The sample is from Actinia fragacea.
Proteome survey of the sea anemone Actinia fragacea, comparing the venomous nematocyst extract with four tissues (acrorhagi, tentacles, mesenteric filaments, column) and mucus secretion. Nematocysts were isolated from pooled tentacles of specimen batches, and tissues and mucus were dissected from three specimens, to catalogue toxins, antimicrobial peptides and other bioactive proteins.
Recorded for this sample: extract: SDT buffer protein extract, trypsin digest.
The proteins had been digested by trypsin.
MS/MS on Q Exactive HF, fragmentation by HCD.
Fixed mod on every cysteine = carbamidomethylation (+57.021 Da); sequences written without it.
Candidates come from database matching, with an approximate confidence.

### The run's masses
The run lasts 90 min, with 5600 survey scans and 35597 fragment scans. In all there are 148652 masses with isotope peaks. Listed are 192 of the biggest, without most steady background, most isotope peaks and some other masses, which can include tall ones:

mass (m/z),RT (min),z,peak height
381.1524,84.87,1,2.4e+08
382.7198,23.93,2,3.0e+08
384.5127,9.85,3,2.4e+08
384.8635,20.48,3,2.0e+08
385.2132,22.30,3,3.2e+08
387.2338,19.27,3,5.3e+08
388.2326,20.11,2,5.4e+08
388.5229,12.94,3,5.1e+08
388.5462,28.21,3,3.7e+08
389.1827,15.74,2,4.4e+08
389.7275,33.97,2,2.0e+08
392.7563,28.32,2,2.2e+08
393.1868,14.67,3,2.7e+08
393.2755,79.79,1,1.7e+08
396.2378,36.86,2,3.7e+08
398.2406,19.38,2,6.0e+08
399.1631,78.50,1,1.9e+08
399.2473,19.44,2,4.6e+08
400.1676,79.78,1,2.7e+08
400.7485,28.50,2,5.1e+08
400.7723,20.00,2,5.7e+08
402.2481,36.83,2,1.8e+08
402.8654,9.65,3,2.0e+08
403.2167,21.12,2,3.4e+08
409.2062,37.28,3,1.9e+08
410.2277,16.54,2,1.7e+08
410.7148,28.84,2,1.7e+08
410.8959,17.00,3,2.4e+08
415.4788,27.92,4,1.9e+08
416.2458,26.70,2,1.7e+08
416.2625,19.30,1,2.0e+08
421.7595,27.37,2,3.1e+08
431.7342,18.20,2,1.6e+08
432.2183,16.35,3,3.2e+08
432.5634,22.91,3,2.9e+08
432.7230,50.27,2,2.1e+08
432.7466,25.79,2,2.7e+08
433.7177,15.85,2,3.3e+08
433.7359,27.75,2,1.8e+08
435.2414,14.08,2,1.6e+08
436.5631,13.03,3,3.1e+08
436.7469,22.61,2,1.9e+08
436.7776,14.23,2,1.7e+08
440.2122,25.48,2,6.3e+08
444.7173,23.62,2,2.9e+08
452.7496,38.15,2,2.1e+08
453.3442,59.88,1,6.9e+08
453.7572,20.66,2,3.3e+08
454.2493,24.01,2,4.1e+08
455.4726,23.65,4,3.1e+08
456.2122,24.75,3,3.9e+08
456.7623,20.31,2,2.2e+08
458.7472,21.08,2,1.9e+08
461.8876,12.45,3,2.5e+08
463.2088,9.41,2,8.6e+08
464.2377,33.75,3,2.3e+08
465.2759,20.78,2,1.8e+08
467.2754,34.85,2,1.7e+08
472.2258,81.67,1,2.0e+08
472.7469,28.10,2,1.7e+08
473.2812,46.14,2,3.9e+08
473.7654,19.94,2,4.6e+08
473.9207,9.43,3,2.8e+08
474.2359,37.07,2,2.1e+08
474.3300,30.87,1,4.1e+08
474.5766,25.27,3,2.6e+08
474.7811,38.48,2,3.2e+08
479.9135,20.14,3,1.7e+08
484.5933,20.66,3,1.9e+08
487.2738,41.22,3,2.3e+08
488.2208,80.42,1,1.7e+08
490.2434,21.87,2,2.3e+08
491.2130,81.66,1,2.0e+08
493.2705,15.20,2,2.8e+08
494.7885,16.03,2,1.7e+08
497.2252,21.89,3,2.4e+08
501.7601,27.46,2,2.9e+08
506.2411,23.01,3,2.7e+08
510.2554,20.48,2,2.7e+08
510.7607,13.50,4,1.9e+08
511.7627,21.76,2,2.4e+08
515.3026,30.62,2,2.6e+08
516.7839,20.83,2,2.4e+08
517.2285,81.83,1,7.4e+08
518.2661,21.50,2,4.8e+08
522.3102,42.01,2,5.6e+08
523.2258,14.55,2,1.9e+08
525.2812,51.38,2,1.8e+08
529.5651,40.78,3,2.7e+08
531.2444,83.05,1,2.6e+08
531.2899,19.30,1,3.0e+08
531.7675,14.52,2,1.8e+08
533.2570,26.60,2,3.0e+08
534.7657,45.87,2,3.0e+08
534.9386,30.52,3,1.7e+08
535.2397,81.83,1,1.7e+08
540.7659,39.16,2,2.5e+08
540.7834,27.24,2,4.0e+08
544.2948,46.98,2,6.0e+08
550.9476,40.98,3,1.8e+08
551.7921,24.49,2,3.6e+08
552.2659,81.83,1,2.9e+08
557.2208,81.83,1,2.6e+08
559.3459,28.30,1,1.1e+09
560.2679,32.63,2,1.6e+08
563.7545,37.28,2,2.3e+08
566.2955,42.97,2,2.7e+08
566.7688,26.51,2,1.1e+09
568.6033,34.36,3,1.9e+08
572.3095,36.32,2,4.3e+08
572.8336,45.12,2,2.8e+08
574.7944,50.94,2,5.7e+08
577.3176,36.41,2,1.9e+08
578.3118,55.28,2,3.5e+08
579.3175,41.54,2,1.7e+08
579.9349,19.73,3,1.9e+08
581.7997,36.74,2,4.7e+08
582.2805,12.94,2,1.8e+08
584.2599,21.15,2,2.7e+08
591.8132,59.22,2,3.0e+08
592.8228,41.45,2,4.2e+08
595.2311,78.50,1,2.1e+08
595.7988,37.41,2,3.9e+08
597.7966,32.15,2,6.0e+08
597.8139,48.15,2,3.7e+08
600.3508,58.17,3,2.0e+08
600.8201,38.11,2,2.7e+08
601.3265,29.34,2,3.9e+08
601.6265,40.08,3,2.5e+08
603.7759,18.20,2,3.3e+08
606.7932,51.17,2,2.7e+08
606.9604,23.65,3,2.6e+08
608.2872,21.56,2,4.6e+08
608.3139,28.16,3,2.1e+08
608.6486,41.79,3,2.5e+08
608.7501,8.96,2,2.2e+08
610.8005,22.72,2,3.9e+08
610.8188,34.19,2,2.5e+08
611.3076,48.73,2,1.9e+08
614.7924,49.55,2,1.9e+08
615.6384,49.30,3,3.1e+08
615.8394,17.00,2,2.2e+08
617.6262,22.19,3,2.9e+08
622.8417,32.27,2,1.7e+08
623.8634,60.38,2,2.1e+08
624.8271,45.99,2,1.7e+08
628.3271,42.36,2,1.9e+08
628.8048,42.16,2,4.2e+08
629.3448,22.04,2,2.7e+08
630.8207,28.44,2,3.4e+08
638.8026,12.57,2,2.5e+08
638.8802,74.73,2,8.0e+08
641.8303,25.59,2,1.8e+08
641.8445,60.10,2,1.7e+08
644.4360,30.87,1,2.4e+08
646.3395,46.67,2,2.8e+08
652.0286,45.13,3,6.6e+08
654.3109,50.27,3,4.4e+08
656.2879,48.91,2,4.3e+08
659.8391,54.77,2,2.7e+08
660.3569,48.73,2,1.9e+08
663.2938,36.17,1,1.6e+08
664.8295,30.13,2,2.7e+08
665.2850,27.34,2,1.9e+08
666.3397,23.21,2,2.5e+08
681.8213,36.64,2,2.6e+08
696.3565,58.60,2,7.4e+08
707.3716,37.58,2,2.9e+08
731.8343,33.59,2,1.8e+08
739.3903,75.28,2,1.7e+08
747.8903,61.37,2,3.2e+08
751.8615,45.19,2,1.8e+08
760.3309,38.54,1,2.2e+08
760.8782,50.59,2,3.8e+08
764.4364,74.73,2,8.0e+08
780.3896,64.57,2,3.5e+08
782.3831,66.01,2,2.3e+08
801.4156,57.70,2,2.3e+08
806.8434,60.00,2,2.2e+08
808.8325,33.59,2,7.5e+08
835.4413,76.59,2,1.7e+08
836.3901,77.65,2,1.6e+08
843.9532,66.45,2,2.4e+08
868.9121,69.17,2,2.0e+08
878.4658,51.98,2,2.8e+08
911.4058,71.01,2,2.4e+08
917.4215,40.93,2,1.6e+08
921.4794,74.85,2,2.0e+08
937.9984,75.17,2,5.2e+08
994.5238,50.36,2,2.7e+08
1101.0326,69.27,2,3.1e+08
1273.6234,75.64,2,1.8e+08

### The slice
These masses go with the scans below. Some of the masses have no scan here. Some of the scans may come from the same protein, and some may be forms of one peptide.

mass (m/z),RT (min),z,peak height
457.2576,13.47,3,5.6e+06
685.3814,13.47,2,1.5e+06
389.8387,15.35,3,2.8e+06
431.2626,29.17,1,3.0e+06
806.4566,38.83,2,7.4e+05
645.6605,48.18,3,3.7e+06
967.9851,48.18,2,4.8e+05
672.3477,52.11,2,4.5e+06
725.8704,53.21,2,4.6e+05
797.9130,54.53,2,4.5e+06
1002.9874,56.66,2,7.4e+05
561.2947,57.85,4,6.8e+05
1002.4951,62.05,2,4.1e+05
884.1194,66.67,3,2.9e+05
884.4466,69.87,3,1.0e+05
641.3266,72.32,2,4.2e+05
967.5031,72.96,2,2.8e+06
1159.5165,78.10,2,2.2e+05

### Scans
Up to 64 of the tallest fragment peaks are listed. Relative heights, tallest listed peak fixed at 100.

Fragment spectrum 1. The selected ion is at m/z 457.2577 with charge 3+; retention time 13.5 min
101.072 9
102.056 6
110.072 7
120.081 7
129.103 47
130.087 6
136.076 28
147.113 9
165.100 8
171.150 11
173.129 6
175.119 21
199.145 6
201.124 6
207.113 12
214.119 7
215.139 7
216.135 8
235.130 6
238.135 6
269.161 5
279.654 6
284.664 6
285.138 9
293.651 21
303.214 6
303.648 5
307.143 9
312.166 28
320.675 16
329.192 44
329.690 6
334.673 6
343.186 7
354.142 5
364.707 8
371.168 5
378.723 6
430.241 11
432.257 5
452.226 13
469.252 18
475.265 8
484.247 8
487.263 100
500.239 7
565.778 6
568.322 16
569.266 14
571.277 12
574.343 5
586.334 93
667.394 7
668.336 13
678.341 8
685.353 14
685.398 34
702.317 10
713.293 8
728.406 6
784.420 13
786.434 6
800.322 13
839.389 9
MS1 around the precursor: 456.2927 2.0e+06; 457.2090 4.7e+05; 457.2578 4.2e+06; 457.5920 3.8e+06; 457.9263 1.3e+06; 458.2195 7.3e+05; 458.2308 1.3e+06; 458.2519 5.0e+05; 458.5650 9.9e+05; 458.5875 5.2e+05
Rank 1: SKQNQVVVGTPGR
Certainty: 98%
Not ruled out: n/a
From: RNA helicase (LOC116293930, A0A6P8HNP3, Actinia tenebrosa)
Fragment matches: y5 (487.263), y6 (586.334), y3 (329.192), y7 (685.398), y3-NH3 (312.166), b5^2 (293.651), y1 (175.119), y5-H2O (469.252), y6-H2O (568.322), b5-NH3 (569.266), b6-NH3 (668.336), y4-NH3^2 (207.113), y4 (430.241), internal VV-CO (171.150), imm(Q) (101.072), b5-NH3^2 (285.138), b2 (216.135), y3^2 (165.100), y7-H2O (667.394), b6^2 (343.186), b6-NH3^2 (334.673), internal VV (199.145), y6-H2O^2 (284.664), y5-H2O^2 (235.130), internal QNQ (371.168)

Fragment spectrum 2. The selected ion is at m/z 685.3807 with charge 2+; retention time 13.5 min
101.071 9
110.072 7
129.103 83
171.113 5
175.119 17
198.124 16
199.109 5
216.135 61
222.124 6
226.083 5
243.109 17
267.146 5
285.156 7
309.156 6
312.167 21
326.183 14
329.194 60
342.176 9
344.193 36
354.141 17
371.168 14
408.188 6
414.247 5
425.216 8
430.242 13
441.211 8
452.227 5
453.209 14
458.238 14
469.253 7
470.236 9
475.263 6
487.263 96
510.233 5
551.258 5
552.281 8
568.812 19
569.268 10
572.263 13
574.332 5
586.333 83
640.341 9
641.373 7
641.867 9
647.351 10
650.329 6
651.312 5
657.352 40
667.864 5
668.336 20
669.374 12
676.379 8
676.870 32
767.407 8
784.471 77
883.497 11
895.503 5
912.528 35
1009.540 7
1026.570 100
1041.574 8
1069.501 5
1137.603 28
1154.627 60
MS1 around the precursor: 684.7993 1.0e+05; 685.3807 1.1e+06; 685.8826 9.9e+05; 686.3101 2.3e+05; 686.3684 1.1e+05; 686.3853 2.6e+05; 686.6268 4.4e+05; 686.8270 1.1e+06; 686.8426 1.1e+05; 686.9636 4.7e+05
Same neutral mass as scan 1, at another charge and at about the same time. The peaks in common include scan 1's b2, y1, y3, y4, y5 and y6.
Rank 1: SKQNQVVVGTPGR
Certainty: 99%
Not ruled out: n/a
From: RNA helicase (LOC116293930, A0A6P8HNP3, Actinia tenebrosa)
Fragment matches: y10 (1026.570), y5 (487.263), y6 (586.333), y8 (784.471), b2 (216.135), y3 (329.194), y11 (1154.627), b3 (344.193), y9 (912.528), precursor-NH3^2 (676.870), y11-NH3 (1137.603), y3-NH3 (312.167), b6-NH3 (668.336), y11-H2O^2 (568.812), internal QN (243.109), y1 (175.119), b2-H2O (198.124), internal QNQ (371.168), b4 (458.238), b3-H2O (326.183), y4 (430.242), b8 (883.497), b5-NH3 (569.268), imm(Q) (101.071), y12^2 (641.867), internal NQV (342.176), y5-NH3 (470.236), b10 (1041.574), precursor-H2O^2 (676.379), b7-NH3 (767.407), b4-NH3 (441.211), y10-NH3 (1009.540), y5-H2O (469.253), y6-NH3^2 (285.156), b2-NH3 (199.109), y9-NH3 (895.503)

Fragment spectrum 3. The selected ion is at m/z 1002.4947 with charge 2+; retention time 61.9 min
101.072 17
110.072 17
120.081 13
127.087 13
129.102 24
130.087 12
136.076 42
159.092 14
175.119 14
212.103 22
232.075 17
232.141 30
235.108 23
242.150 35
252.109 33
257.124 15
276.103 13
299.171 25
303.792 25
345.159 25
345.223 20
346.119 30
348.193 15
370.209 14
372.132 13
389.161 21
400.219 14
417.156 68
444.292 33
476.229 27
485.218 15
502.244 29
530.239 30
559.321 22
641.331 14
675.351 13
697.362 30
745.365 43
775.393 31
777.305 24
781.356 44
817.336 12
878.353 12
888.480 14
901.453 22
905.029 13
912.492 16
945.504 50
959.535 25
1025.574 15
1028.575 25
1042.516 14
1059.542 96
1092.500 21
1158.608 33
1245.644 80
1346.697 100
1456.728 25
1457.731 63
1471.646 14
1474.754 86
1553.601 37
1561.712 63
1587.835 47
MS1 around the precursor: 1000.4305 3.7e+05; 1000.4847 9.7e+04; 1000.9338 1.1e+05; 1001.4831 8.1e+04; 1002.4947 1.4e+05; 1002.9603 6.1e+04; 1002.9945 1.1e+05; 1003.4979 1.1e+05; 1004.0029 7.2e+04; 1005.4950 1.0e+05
Rank 1: ACGGAIQTSVNGLTDDVLGR
Certainty: 99%
Not ruled out: n/a
From: T-complex protein 1 subunit eta (LOC116302200, A0A6P8IK41, Actinia tenebrosa)
Fragment matches: y13 (1346.697), y10 (1059.542), y14 (1474.754), y12 (1245.644), b5 (417.156), y14-NH3 (1457.731), y9 (945.504), y15 (1587.835), internal IQ (242.150), y4 (444.292), y11 (1158.608), y7 (775.393), b4 (346.119), y2 (232.141), b6 (530.239), a6 (502.244), internal GGAI (299.171), y14-H2O (1456.728), y5 (559.321), a5 (389.161), y3 (345.223), b2 (232.075), imm(Q) (101.072), y10-NH3 (1042.516), y8 (888.480), internal GAIQ (370.209), y1 (175.119)

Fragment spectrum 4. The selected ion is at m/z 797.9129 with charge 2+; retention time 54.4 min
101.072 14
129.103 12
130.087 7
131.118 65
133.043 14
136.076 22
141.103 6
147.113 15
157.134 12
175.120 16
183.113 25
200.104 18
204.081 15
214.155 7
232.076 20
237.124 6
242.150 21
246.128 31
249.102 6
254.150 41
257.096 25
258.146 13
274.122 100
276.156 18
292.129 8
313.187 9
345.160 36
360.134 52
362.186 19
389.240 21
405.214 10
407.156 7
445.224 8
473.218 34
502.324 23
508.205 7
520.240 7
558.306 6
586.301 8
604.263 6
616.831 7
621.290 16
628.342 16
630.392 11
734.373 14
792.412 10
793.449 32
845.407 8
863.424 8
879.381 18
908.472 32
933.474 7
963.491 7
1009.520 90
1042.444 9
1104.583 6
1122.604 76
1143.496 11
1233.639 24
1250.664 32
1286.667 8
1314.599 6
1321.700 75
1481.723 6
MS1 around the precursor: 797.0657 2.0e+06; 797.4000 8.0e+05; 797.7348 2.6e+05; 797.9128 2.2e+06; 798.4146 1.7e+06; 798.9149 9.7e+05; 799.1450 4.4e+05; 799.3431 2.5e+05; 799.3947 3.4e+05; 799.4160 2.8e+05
Rank 1: ICAQLTDYQLLEK
Certainty: 99%
Not ruled out: n/a
From: Uncharacterized protein LOC116295757 isoform X1 (LOC116295757, A0A6P8I410, Actinia tenebrosa)
Fragment matches: b2 (274.122), y8 (1009.520), y9 (1122.604), y11 (1321.700), internal CAQ (360.134), b3 (345.160), b4 (473.218), y7 (908.472), y6 (793.449), y10 (1250.664), a2 (246.128), y10-NH3 (1233.639), y4 (502.324), imm(Y) (136.076), internal QL (242.150), y3 (389.240), internal CA (232.076), y2 (276.156), internal AQ (200.104), internal CA-CO (204.081), y1 (147.113), imm(Q) (101.072), imm(C(cam)) (133.043), y2-H2O (258.146), y1-H2O (129.103), internal YQL (405.214), internal AQL (313.187), b5 (586.301), a4 (445.224), internal YQ (292.129), internal DYQ (407.156), internal TDYQ (508.205), y1-NH3 (130.087), y10-H2O^2 (616.831), internal QL-CO (214.155), internal DYQL (520.240), y12 (1481.723), a5 (558.306)

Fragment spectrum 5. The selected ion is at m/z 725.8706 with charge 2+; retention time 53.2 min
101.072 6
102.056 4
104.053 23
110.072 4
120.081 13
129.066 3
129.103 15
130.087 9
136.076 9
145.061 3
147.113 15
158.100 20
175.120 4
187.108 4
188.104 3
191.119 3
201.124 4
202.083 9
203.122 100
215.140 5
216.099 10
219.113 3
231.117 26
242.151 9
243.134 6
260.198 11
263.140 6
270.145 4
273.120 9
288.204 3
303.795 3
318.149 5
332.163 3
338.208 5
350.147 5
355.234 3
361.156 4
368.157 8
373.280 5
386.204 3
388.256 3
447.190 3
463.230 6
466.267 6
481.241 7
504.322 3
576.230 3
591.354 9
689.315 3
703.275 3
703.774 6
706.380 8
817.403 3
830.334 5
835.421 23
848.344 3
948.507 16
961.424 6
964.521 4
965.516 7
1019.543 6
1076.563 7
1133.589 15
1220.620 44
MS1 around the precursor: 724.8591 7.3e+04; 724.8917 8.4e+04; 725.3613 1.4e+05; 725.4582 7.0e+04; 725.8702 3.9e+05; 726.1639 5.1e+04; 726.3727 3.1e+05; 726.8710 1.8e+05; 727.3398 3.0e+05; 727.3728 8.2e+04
Rank 1: MVSGGALEDSMLIK
Certainty: 99%
Not ruled out: n/a
From: T-complex protein 1 subunit eta (LOC116302200, A0A6P8IK41, Actinia tenebrosa)
Fragment matches: a2 (203.122), y12 (1220.620), b2 (231.117), imm(M) (104.053), y7 (835.421), y8 (948.507), y1-H2O (129.103), y11 (1133.589), y1 (147.113), y2 (260.198), internal SGGA (273.120), internal SGG (202.083), y5 (591.354), y1-NH3 (130.087), internal GAL (242.151), y6 (706.380), y10 (1076.563), internal LE (243.134), internal GA-CO (101.072), y9 (1019.543), internal LE-CO (215.140), b3 (318.149), y3 (373.280), internal VS (187.108), imm(E) (102.056), internal SG (145.061), y4 (504.322), internal DSML (447.190), internal SML (332.163), internal GA (129.066)

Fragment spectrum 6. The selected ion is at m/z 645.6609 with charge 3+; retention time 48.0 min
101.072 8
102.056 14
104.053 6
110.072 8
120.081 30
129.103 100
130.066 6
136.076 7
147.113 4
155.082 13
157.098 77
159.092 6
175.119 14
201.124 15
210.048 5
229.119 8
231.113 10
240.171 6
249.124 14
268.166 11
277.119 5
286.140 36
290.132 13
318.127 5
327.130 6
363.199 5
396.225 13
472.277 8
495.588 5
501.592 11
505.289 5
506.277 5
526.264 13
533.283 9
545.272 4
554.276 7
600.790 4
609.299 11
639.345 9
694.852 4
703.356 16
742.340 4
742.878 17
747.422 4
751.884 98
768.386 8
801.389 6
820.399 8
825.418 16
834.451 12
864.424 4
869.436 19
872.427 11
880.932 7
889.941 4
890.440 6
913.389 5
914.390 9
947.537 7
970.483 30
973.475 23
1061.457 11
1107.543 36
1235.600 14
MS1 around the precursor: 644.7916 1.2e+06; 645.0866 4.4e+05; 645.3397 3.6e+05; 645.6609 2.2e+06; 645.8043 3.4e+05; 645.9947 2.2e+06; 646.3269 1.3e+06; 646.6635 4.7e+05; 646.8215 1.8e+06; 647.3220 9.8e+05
Rank 1: GVEFPGIQHTTEIYTSR
Certainty: 99%
Not ruled out: n/a
From: Uncharacterized methyltransferase-like C25B8.10 isoform X1 (LOC116290376, A0A6P8H9Y5, Actinia tenebrosa)
Fragment matches: a2 (129.103), y13^2 (751.884), b2 (157.098), b3 (286.140), y9 (1107.543), y8 (970.483), imm(F) (120.081), y7 (869.436), y13-H2O^2 (742.878), y14^2 (825.418), y12^2 (703.356), internal VE-CO (201.124), imm(E) (102.056), y10 (1235.600), internal EF-CO (249.124), y1 (175.119), internal PG (155.082), internal PGIQ (396.225), y4 (526.264), y10-H2O^2 (609.299), internal PGI (268.166), y5 (639.345), internal PGIQH (533.283), y6 (768.386), imm(Q) (101.072), imm(H) (110.072), internal VE (229.119), imm(Y) (136.076), b16^2 (880.932), y9^2 (554.276), y15^2+i (890.440), y3 (363.199), internal EF (277.119), y9-H2O^2 (545.272), y15^2 (889.941)
Probable second peptide in the scan: ESQLSQISMLR, 2+, precursor 646.34. Ions: y4 (506.277), y6 (747.422), y7 (834.451), y8 (947.537)

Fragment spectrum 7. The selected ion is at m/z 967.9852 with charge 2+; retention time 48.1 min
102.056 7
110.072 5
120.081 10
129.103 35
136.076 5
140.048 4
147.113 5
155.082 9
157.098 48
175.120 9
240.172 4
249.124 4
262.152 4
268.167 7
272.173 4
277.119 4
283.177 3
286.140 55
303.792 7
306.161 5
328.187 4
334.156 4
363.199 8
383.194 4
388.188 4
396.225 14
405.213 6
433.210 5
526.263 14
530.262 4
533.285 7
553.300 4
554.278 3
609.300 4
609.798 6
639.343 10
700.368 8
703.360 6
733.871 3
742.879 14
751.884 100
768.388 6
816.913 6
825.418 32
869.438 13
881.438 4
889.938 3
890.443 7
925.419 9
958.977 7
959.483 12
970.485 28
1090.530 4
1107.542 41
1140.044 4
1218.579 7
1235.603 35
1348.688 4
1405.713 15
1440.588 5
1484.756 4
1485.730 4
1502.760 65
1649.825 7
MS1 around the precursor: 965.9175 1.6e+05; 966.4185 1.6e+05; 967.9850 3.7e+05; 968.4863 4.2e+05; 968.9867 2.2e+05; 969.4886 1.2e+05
Same neutral mass as scan 6, at another charge and at about the same time. The peaks in common include that scan's y8, y9, y9^2, y10, y12^2, y13^2, y14^2 and y15^2.
Rank 1: GVEFPGIQHTTEIYTSR
Certainty: 99%
Not ruled out: n/a
From: Uncharacterized methyltransferase-like C25B8.10 isoform X1 (LOC116290376, A0A6P8H9Y5, Actinia tenebrosa)
Fragment matches: y13^2 (751.884), y13 (1502.760), b3 (286.140), b2 (157.098), y9 (1107.542), a2 (129.103), y10 (1235.603), y14^2 (825.418), y8 (970.485), y12 (1405.713), internal PGIQ (396.225), y13-H2O^2 (742.879), y4 (526.263), y7 (869.438), precursor-H2O^2+i (959.483), imm(F) (120.081), y5 (639.343), y1 (175.120), internal PG (155.082), y3 (363.199), b7 (700.368), y10-NH3 (1218.579), internal PGI (268.167), imm(E) (102.056), precursor-H2O^2 (958.977), internal PGIQH (533.285), y15^2+i (890.443), y14 (1649.825), y12^2 (703.360), y14-NH3^2 (816.913), a4 (405.213), y6 (768.388), y10-NH3^2 (609.798), imm(H) (110.072), imm(Y) (136.076), b4 (433.210), y11 (1348.688), y13-NH3 (1485.730), internal EF (277.119), b5 (530.262), y10-H2O^2 (609.300), y13-H2O (1484.756), internal EF-CO (249.124), y2 (262.152), y9^2 (554.278), y15^2 (889.938)

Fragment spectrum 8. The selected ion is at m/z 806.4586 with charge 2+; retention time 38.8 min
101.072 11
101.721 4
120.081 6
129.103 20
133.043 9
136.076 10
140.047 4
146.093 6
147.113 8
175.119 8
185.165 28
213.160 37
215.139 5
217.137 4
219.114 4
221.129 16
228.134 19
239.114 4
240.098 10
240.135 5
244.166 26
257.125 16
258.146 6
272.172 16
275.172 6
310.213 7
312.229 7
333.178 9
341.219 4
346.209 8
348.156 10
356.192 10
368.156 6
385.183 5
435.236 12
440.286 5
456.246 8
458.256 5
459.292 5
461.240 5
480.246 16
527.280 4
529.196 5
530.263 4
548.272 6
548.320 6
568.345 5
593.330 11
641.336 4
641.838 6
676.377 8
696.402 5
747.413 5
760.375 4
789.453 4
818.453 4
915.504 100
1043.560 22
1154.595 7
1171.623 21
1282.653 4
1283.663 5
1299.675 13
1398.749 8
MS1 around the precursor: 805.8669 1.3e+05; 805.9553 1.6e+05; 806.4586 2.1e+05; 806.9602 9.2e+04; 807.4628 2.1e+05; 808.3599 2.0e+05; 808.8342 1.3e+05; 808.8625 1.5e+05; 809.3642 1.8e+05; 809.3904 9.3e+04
Rank 1: not identified

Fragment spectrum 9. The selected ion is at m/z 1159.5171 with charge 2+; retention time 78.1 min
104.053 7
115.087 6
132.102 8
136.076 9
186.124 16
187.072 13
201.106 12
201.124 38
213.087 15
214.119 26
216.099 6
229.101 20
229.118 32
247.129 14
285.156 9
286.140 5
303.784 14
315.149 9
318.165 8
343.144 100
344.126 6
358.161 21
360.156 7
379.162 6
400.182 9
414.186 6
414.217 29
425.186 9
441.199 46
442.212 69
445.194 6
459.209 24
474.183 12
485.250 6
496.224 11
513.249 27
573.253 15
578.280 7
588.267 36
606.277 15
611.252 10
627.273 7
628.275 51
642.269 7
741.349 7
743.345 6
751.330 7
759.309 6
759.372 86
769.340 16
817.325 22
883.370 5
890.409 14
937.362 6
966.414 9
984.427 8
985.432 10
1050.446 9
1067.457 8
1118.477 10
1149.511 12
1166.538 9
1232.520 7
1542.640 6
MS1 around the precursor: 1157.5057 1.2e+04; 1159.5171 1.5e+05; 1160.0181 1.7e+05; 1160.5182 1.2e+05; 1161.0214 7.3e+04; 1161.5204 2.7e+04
Rank 1: DIETFYNTTVDEMPMNVADL
Certainty: 99%
Not ruled out: n/a
From: RNA helicase (LOC116293930, A0A6P8HNP3, Actinia tenebrosa)
Fragment matches: internal PMN (343.144), y7 (759.372), internal PMNV (442.212), internal PMNVAD (628.275), b4-H2O (441.199), a2 (201.124), b5-H2O (588.267), b2 (229.118), internal PMNVA (513.249), internal NV (214.119), b4 (459.209), b3 (358.161), internal MP (229.101), b6 (769.340), internal NV-CO (186.124), b5 (606.277), y8 (890.409), y2 (247.129), internal AD (187.072), internal MP-CO (201.106), internal MPMN (474.183), b8+i (985.432), internal NVAD (400.182), internal NVA (285.156), b10-H2O (1166.538), b8-H2O (966.414), imm(Y) (136.076), y3 (318.165), b8 (984.427), y1 (132.102), a5 (578.280), a6 (741.349), b6-H2O (751.330), imm(M) (104.053), internal NT (216.099), b13-NH3 (1542.640), internal TVDE (445.194), internal YNT (379.162), internal VAD (286.140)

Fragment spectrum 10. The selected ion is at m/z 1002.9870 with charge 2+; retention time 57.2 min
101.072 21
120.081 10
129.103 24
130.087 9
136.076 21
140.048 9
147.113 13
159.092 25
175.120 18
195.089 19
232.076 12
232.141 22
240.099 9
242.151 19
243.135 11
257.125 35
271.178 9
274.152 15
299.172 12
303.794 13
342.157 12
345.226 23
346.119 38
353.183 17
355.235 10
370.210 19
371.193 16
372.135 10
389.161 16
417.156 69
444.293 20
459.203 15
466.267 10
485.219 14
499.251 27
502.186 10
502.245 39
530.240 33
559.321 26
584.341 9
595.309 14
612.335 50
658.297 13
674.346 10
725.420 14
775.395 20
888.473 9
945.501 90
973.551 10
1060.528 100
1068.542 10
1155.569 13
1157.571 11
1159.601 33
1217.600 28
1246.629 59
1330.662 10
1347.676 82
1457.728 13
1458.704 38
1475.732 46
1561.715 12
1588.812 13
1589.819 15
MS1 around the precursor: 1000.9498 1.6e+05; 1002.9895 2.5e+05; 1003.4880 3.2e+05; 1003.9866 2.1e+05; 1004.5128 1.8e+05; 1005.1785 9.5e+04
Compared with scan 3, the neutral mass is about 0.98 Da heavier. The peaks in common include scan 3's y1, y2, y3, y4, y5, y7, y8 and y9. Shifted by that mass: scan 3's y10 to 1060.528, y11 to 1159.601, y12 to 1246.629, y13 to 1347.676, y14 to 1475.732.
Rank 1: ACGGAIQTSVN[Deamidated]GLTDDVLGR
Certainty: 99%
Not ruled out: n/a
From: T-complex protein 1 subunit eta (LOC116302200, A0A6P8IK41, Actinia tenebrosa)
Fragment matches: y10 (1060.528), y9 (945.501), y13 (1347.676), b5 (417.156), y12 (1246.629), y14 (1475.732), a6 (502.245), b4 (346.119), y14-NH3 (1458.704), y11 (1159.601), b6 (530.240), y5 (559.321), y3 (345.226), y2 (232.141), imm(Q) (101.072), y4 (444.293), y7 (775.395), internal GAIQ (370.210), internal IQ (242.151), y1 (175.120), a5 (389.161), y15+i (1589.819), b7 (658.297), y14-H2O (1457.728), y15 (1588.812), internal GGAI (299.172), b2 (232.076), y13-NH3 (1330.662), y6 (674.346), y8 (888.473)

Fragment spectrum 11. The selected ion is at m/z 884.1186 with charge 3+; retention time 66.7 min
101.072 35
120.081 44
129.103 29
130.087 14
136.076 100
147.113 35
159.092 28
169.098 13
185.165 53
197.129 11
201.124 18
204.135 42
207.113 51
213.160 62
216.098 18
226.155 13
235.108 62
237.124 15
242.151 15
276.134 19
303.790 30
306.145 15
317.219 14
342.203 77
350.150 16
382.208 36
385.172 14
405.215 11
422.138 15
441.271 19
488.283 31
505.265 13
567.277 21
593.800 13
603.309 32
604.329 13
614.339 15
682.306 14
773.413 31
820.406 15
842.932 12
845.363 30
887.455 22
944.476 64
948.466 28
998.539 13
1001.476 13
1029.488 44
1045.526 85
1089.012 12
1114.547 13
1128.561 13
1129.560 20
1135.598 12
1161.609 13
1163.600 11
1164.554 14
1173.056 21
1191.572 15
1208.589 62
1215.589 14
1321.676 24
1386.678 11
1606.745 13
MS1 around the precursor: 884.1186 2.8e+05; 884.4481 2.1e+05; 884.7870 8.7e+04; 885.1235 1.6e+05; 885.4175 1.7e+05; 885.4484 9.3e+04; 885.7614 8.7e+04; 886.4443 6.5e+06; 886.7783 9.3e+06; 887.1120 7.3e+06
Rank 1: VLEVYTDQPGVQLYTGNGLDGNIGK
Certainty: 99%
Not ruled out: n/a
From: Aldose 1-epimerase (LOC116296960, A0A6P8I8F7, Actinia tenebrosa)
Fragment matches: imm(Y) (136.076), b9 (1045.526), b3 (342.203), y10 (944.476), y12 (1208.589), b2 (213.160), a2 (185.165), y2 (204.135), internal QPGV (382.208), y1 (147.113), imm(Q) (101.072), y6 (603.309), y5 (488.283), y8 (773.413), y1-H2O (129.103), b8 (948.466), y13 (1321.676), y9 (887.455), b4 (441.271), internal QL (242.151), b7 (820.406), y12-NH3 (1191.572), y3 (317.219), y1-NH3 (130.087), internal LEVY (505.265), b5 (604.329), y17-H2O^2 (842.932), internal QLY (405.215)

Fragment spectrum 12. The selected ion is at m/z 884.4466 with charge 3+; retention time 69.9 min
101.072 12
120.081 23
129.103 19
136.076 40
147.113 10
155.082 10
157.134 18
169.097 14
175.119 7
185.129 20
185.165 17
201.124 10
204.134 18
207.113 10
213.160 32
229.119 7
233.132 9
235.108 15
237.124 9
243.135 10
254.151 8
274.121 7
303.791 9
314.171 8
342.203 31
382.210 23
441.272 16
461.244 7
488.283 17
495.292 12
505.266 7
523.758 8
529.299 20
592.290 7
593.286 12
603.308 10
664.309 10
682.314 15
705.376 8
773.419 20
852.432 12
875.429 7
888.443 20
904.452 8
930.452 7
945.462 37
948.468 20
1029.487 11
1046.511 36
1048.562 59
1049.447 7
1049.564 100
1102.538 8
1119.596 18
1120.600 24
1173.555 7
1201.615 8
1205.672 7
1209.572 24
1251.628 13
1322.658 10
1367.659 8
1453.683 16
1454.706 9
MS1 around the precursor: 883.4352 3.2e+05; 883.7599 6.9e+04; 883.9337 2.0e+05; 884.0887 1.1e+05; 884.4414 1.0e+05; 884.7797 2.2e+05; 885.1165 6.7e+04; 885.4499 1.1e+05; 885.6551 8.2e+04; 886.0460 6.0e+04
Against scan 11, this peptide measures about 0.98 Da heavier. Recurring here: that scan's b3, b4, b8, y1, y2, y5, y6 and y8. Moved by the same mass: scan 11's y9 to 888.443, y10 to 945.462, y12 to 1209.572, y13 to 1322.658.
Rank 1: VLEVYTDQPGVQLYTGN[Deamidated]GLDGNIGK
Certainty: 99%
Not ruled out: n/a
From: Aldose 1-epimerase (LOC116296960, A0A6P8I8F7, Actinia tenebrosa)
Fragment matches: imm(Y) (136.076), y10 (945.462), y11 (1046.511), b2 (213.160), b3 (342.203), y12 (1209.572), internal QPGV (382.210), y8 (773.419), y9 (888.443), b8 (948.468), y1-H2O (129.103), y2 (204.134), a2 (185.165), y5 (488.283), b4 (441.272), y17^2 (852.432), imm(Q) (101.072), internal PGVQL (495.292), y11-NH3 (1029.487), y13 (1322.658), internal EV-CO (201.124), y6 (603.308), internal PG (155.082), y1 (147.113), internal LE (243.135), y11^2 (523.758), b11 (1201.615), b6 (705.376), b10 (1102.538), internal PGV (254.151), b8-H2O (930.452), internal LEVY (505.266), internal EV (229.119)

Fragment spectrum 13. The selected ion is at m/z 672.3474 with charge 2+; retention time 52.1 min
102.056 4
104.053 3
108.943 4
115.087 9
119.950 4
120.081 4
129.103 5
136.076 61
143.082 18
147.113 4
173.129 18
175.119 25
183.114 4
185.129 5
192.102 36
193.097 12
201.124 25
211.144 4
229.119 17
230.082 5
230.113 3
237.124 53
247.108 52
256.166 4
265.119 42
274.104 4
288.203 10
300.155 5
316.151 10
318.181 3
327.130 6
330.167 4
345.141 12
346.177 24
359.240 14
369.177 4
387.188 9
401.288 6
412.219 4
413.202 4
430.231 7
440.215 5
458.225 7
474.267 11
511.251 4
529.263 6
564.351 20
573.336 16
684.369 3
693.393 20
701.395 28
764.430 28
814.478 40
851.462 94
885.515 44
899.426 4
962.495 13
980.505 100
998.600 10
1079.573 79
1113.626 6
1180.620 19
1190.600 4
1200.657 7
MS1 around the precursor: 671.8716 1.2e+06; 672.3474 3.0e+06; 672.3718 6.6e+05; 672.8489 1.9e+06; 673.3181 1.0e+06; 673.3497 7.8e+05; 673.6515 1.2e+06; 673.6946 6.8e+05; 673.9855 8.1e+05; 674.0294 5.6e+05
Rank 1: YTVESAEYLLR
Certainty: 99%
Not ruled out: n/a
From: Uncharacterized methyltransferase-like C25B8.10 isoform X1 (LOC116290376, A0A6P8H9Y5, Actinia tenebrosa)
Fragment matches: y8 (980.505), y7 (851.462), y9 (1079.573), imm(Y) (136.076), a2 (237.124), b2-H2O (247.108), b2 (265.119), y6 (764.430), y1 (175.119), internal TV (201.124), b3-H2O (346.177), y5 (693.393), y4 (564.351), y10 (1180.620), internal TV-CO (173.129), internal VE (229.119), y8-H2O (962.495), y2 (288.203), internal VES (316.151), internal VESA (387.188), y3 (401.288), imm(E) (102.056), internal TV-H2O (183.114), internal TVE (330.167)

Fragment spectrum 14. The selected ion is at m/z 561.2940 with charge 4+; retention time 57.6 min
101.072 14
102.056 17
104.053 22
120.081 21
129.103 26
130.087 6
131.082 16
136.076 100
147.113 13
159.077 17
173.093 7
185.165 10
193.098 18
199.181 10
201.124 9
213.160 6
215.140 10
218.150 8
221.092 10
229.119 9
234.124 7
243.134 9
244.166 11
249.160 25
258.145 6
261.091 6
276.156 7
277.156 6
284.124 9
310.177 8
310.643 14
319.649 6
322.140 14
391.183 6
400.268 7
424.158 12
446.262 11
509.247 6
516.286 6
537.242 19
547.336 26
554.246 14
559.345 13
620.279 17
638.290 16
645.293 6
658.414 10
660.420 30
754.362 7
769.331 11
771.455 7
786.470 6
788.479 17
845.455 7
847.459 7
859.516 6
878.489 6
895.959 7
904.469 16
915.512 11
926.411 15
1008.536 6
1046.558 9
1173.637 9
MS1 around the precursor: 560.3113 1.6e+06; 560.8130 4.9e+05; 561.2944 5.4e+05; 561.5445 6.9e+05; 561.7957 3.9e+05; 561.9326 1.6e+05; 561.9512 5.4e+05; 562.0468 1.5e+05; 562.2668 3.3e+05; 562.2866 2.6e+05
Rank 1: TGYIDYDKLAENAQLFRPK
Certainty: 99%
Not ruled out: n/a
From: Serine hydroxymethyltransferase (LOC116294984, A0A6P8HQA2, Actinia tenebrosa)
Fragment matches: imm(Y) (136.076), y5 (660.420), y4 (547.336), y1-H2O (129.103), imm(F) (120.081), b2 (159.077), y6 (788.479), imm(E) (102.056), a2 (131.082), y15^2 (904.469), imm(Q) (101.072), b3 (322.140), y1 (147.113), y2 (244.166), y10 (1173.637), y6-NH3 (771.455), y15-NH3^2 (895.959), y3 (400.268), y7 (859.516), y1-NH3 (130.087)

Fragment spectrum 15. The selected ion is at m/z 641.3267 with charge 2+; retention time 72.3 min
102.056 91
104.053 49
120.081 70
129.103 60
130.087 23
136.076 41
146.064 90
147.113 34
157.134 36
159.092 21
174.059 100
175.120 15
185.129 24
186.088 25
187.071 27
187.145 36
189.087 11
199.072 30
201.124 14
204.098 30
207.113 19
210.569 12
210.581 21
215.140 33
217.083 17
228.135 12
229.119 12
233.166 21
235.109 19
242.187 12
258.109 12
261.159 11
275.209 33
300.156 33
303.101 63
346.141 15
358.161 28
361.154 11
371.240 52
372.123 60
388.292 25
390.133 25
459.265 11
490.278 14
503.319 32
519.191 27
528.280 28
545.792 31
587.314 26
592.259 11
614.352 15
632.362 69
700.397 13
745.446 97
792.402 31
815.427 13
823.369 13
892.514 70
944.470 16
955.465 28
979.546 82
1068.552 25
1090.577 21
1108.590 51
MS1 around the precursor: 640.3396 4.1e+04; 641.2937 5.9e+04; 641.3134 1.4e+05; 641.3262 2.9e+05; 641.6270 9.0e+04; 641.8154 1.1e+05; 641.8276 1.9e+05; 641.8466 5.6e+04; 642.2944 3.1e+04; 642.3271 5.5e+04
Rank 1: [Acetyl]-MESFLEDLKK
Certainty: 99%
Not ruled out: n/a
From: E3 ubiquitin-protein ligase TRIM71-like (LOC116286742, A0A6P8H8U4, Actinia tenebrosa)
Fragment matches: b1 (174.059), y6 (745.446), imm(E) (102.056), a1 (146.064), y8 (979.546), imm(F) (120.081), y7 (892.514), y5 (632.362), b2 (303.101), y1-H2O (129.103), b3-H2O (372.123), y9 (1108.590), imm(M) (104.053), y1 (147.113), y2 (275.209), y4 (503.319), y9-H2O^2 (545.792), internal ES-H2O (199.072), internal LED (358.161), b4-H2O (519.191), b3 (390.133), y3 (388.292), y1-NH3 (130.087), y9-H2O (1090.577), internal FL-CO (233.166), internal SF (235.109), internal SF-CO (207.113), internal ES (217.083), y5-H2O (614.352), y8^2 (490.278), internal DL-CO (201.124), internal DL (229.119), internal LK (242.187), internal ES-CO (189.087), internal FL (261.159)

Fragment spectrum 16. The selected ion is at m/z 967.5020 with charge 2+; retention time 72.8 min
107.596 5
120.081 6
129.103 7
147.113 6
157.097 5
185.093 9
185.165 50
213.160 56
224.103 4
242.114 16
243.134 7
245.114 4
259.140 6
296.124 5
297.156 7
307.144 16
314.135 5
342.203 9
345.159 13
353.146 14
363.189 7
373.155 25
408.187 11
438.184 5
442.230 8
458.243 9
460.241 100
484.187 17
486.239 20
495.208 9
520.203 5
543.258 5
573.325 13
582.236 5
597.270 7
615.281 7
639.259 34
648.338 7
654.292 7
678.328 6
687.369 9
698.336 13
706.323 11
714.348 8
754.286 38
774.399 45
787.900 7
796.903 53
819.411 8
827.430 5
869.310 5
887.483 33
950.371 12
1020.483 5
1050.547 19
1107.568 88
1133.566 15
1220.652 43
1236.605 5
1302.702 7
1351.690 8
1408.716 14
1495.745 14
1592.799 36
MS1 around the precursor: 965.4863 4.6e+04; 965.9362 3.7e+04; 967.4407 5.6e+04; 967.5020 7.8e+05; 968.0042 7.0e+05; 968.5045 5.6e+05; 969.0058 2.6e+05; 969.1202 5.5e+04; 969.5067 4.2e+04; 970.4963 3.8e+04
Rank 1: unassigned

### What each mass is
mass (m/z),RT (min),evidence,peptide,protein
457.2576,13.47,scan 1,SKQNQVVVGTPGR,RNA helicase (A0A6P8HNP3)
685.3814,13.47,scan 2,SKQNQVVVGTPGR,RNA helicase (A0A6P8HNP3)
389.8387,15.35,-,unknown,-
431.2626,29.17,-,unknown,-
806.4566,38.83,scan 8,unknown,-
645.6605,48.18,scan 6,GVEFPGIQHTTEIYTSR,Uncharacterized methyltransferase-like C25B8.10 isoform X1 (A0A6P8H9Y5)
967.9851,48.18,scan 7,GVEFPGIQHTTEIYTSR,Uncharacterized methyltransferase-like C25B8.10 isoform X1 (A0A6P8H9Y5)
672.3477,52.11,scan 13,YTVESAEYLLR,Uncharacterized methyltransferase-like C25B8.10 isoform X1 (A0A6P8H9Y5)
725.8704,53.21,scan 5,MVSGGALEDSMLIK,T-complex protein 1 subunit eta (A0A6P8IK41)
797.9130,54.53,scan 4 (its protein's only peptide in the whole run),ICAQLTDYQLLEK,Uncharacterized protein LOC116295757 isoform X1 (A0A6P8I410) (rests on one peptide)
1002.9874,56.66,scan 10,ACGGAIQTSVN[Deamidated]GLTDDVLGR,T-complex protein 1 subunit eta (A0A6P8IK41)
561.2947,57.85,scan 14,TGYIDYDKLAENAQLFRPK,Serine hydroxymethyltransferase (A0A6P8HQA2)
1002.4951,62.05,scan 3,ACGGAIQTSVNGLTDDVLGR,T-complex protein 1 subunit eta (A0A6P8IK41)
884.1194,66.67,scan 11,VLEVYTDQPGVQLYTGNGLDGNIGK,Aldose 1-epimerase (A0A6P8I8F7)
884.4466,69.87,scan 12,VLEVYTDQPGVQLYTGN[Deamidated]GLDGNIGK,Aldose 1-epimerase (A0A6P8I8F7)
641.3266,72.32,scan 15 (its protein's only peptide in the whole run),[Acetyl]-MESFLEDLKK,E3 ubiquitin-protein ligase TRIM71-like (A0A6P8H8U4) (rests on one peptide)
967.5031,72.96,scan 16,unknown,-
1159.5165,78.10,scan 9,DIETFYNTTVDEMPMNVADL,RNA helicase (A0A6P8HNP3)

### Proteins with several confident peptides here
- Scans 1, 2 and 9: 2 peptides of RNA helicase (LOC116293930, A0A6P8HNP3, Actinia tenebrosa). These scans cover residues 155-167 and 392-411 of its 412 residues.
- Scans 3, 5 and 10: 2 peptides of T-complex protein 1 subunit eta (LOC116302200, A0A6P8IK41, Actinia tenebrosa). These scans cover residues 198-211 and 324-343 of its 546 residues.
- Scans 6, 7 and 13: 2 peptides of Uncharacterized methyltransferase-like C25B8.10 isoform X1 (LOC116290376, A0A6P8H9Y5, Actinia tenebrosa). These scans cover residues 44-54 and 278-294 of its 299 residues.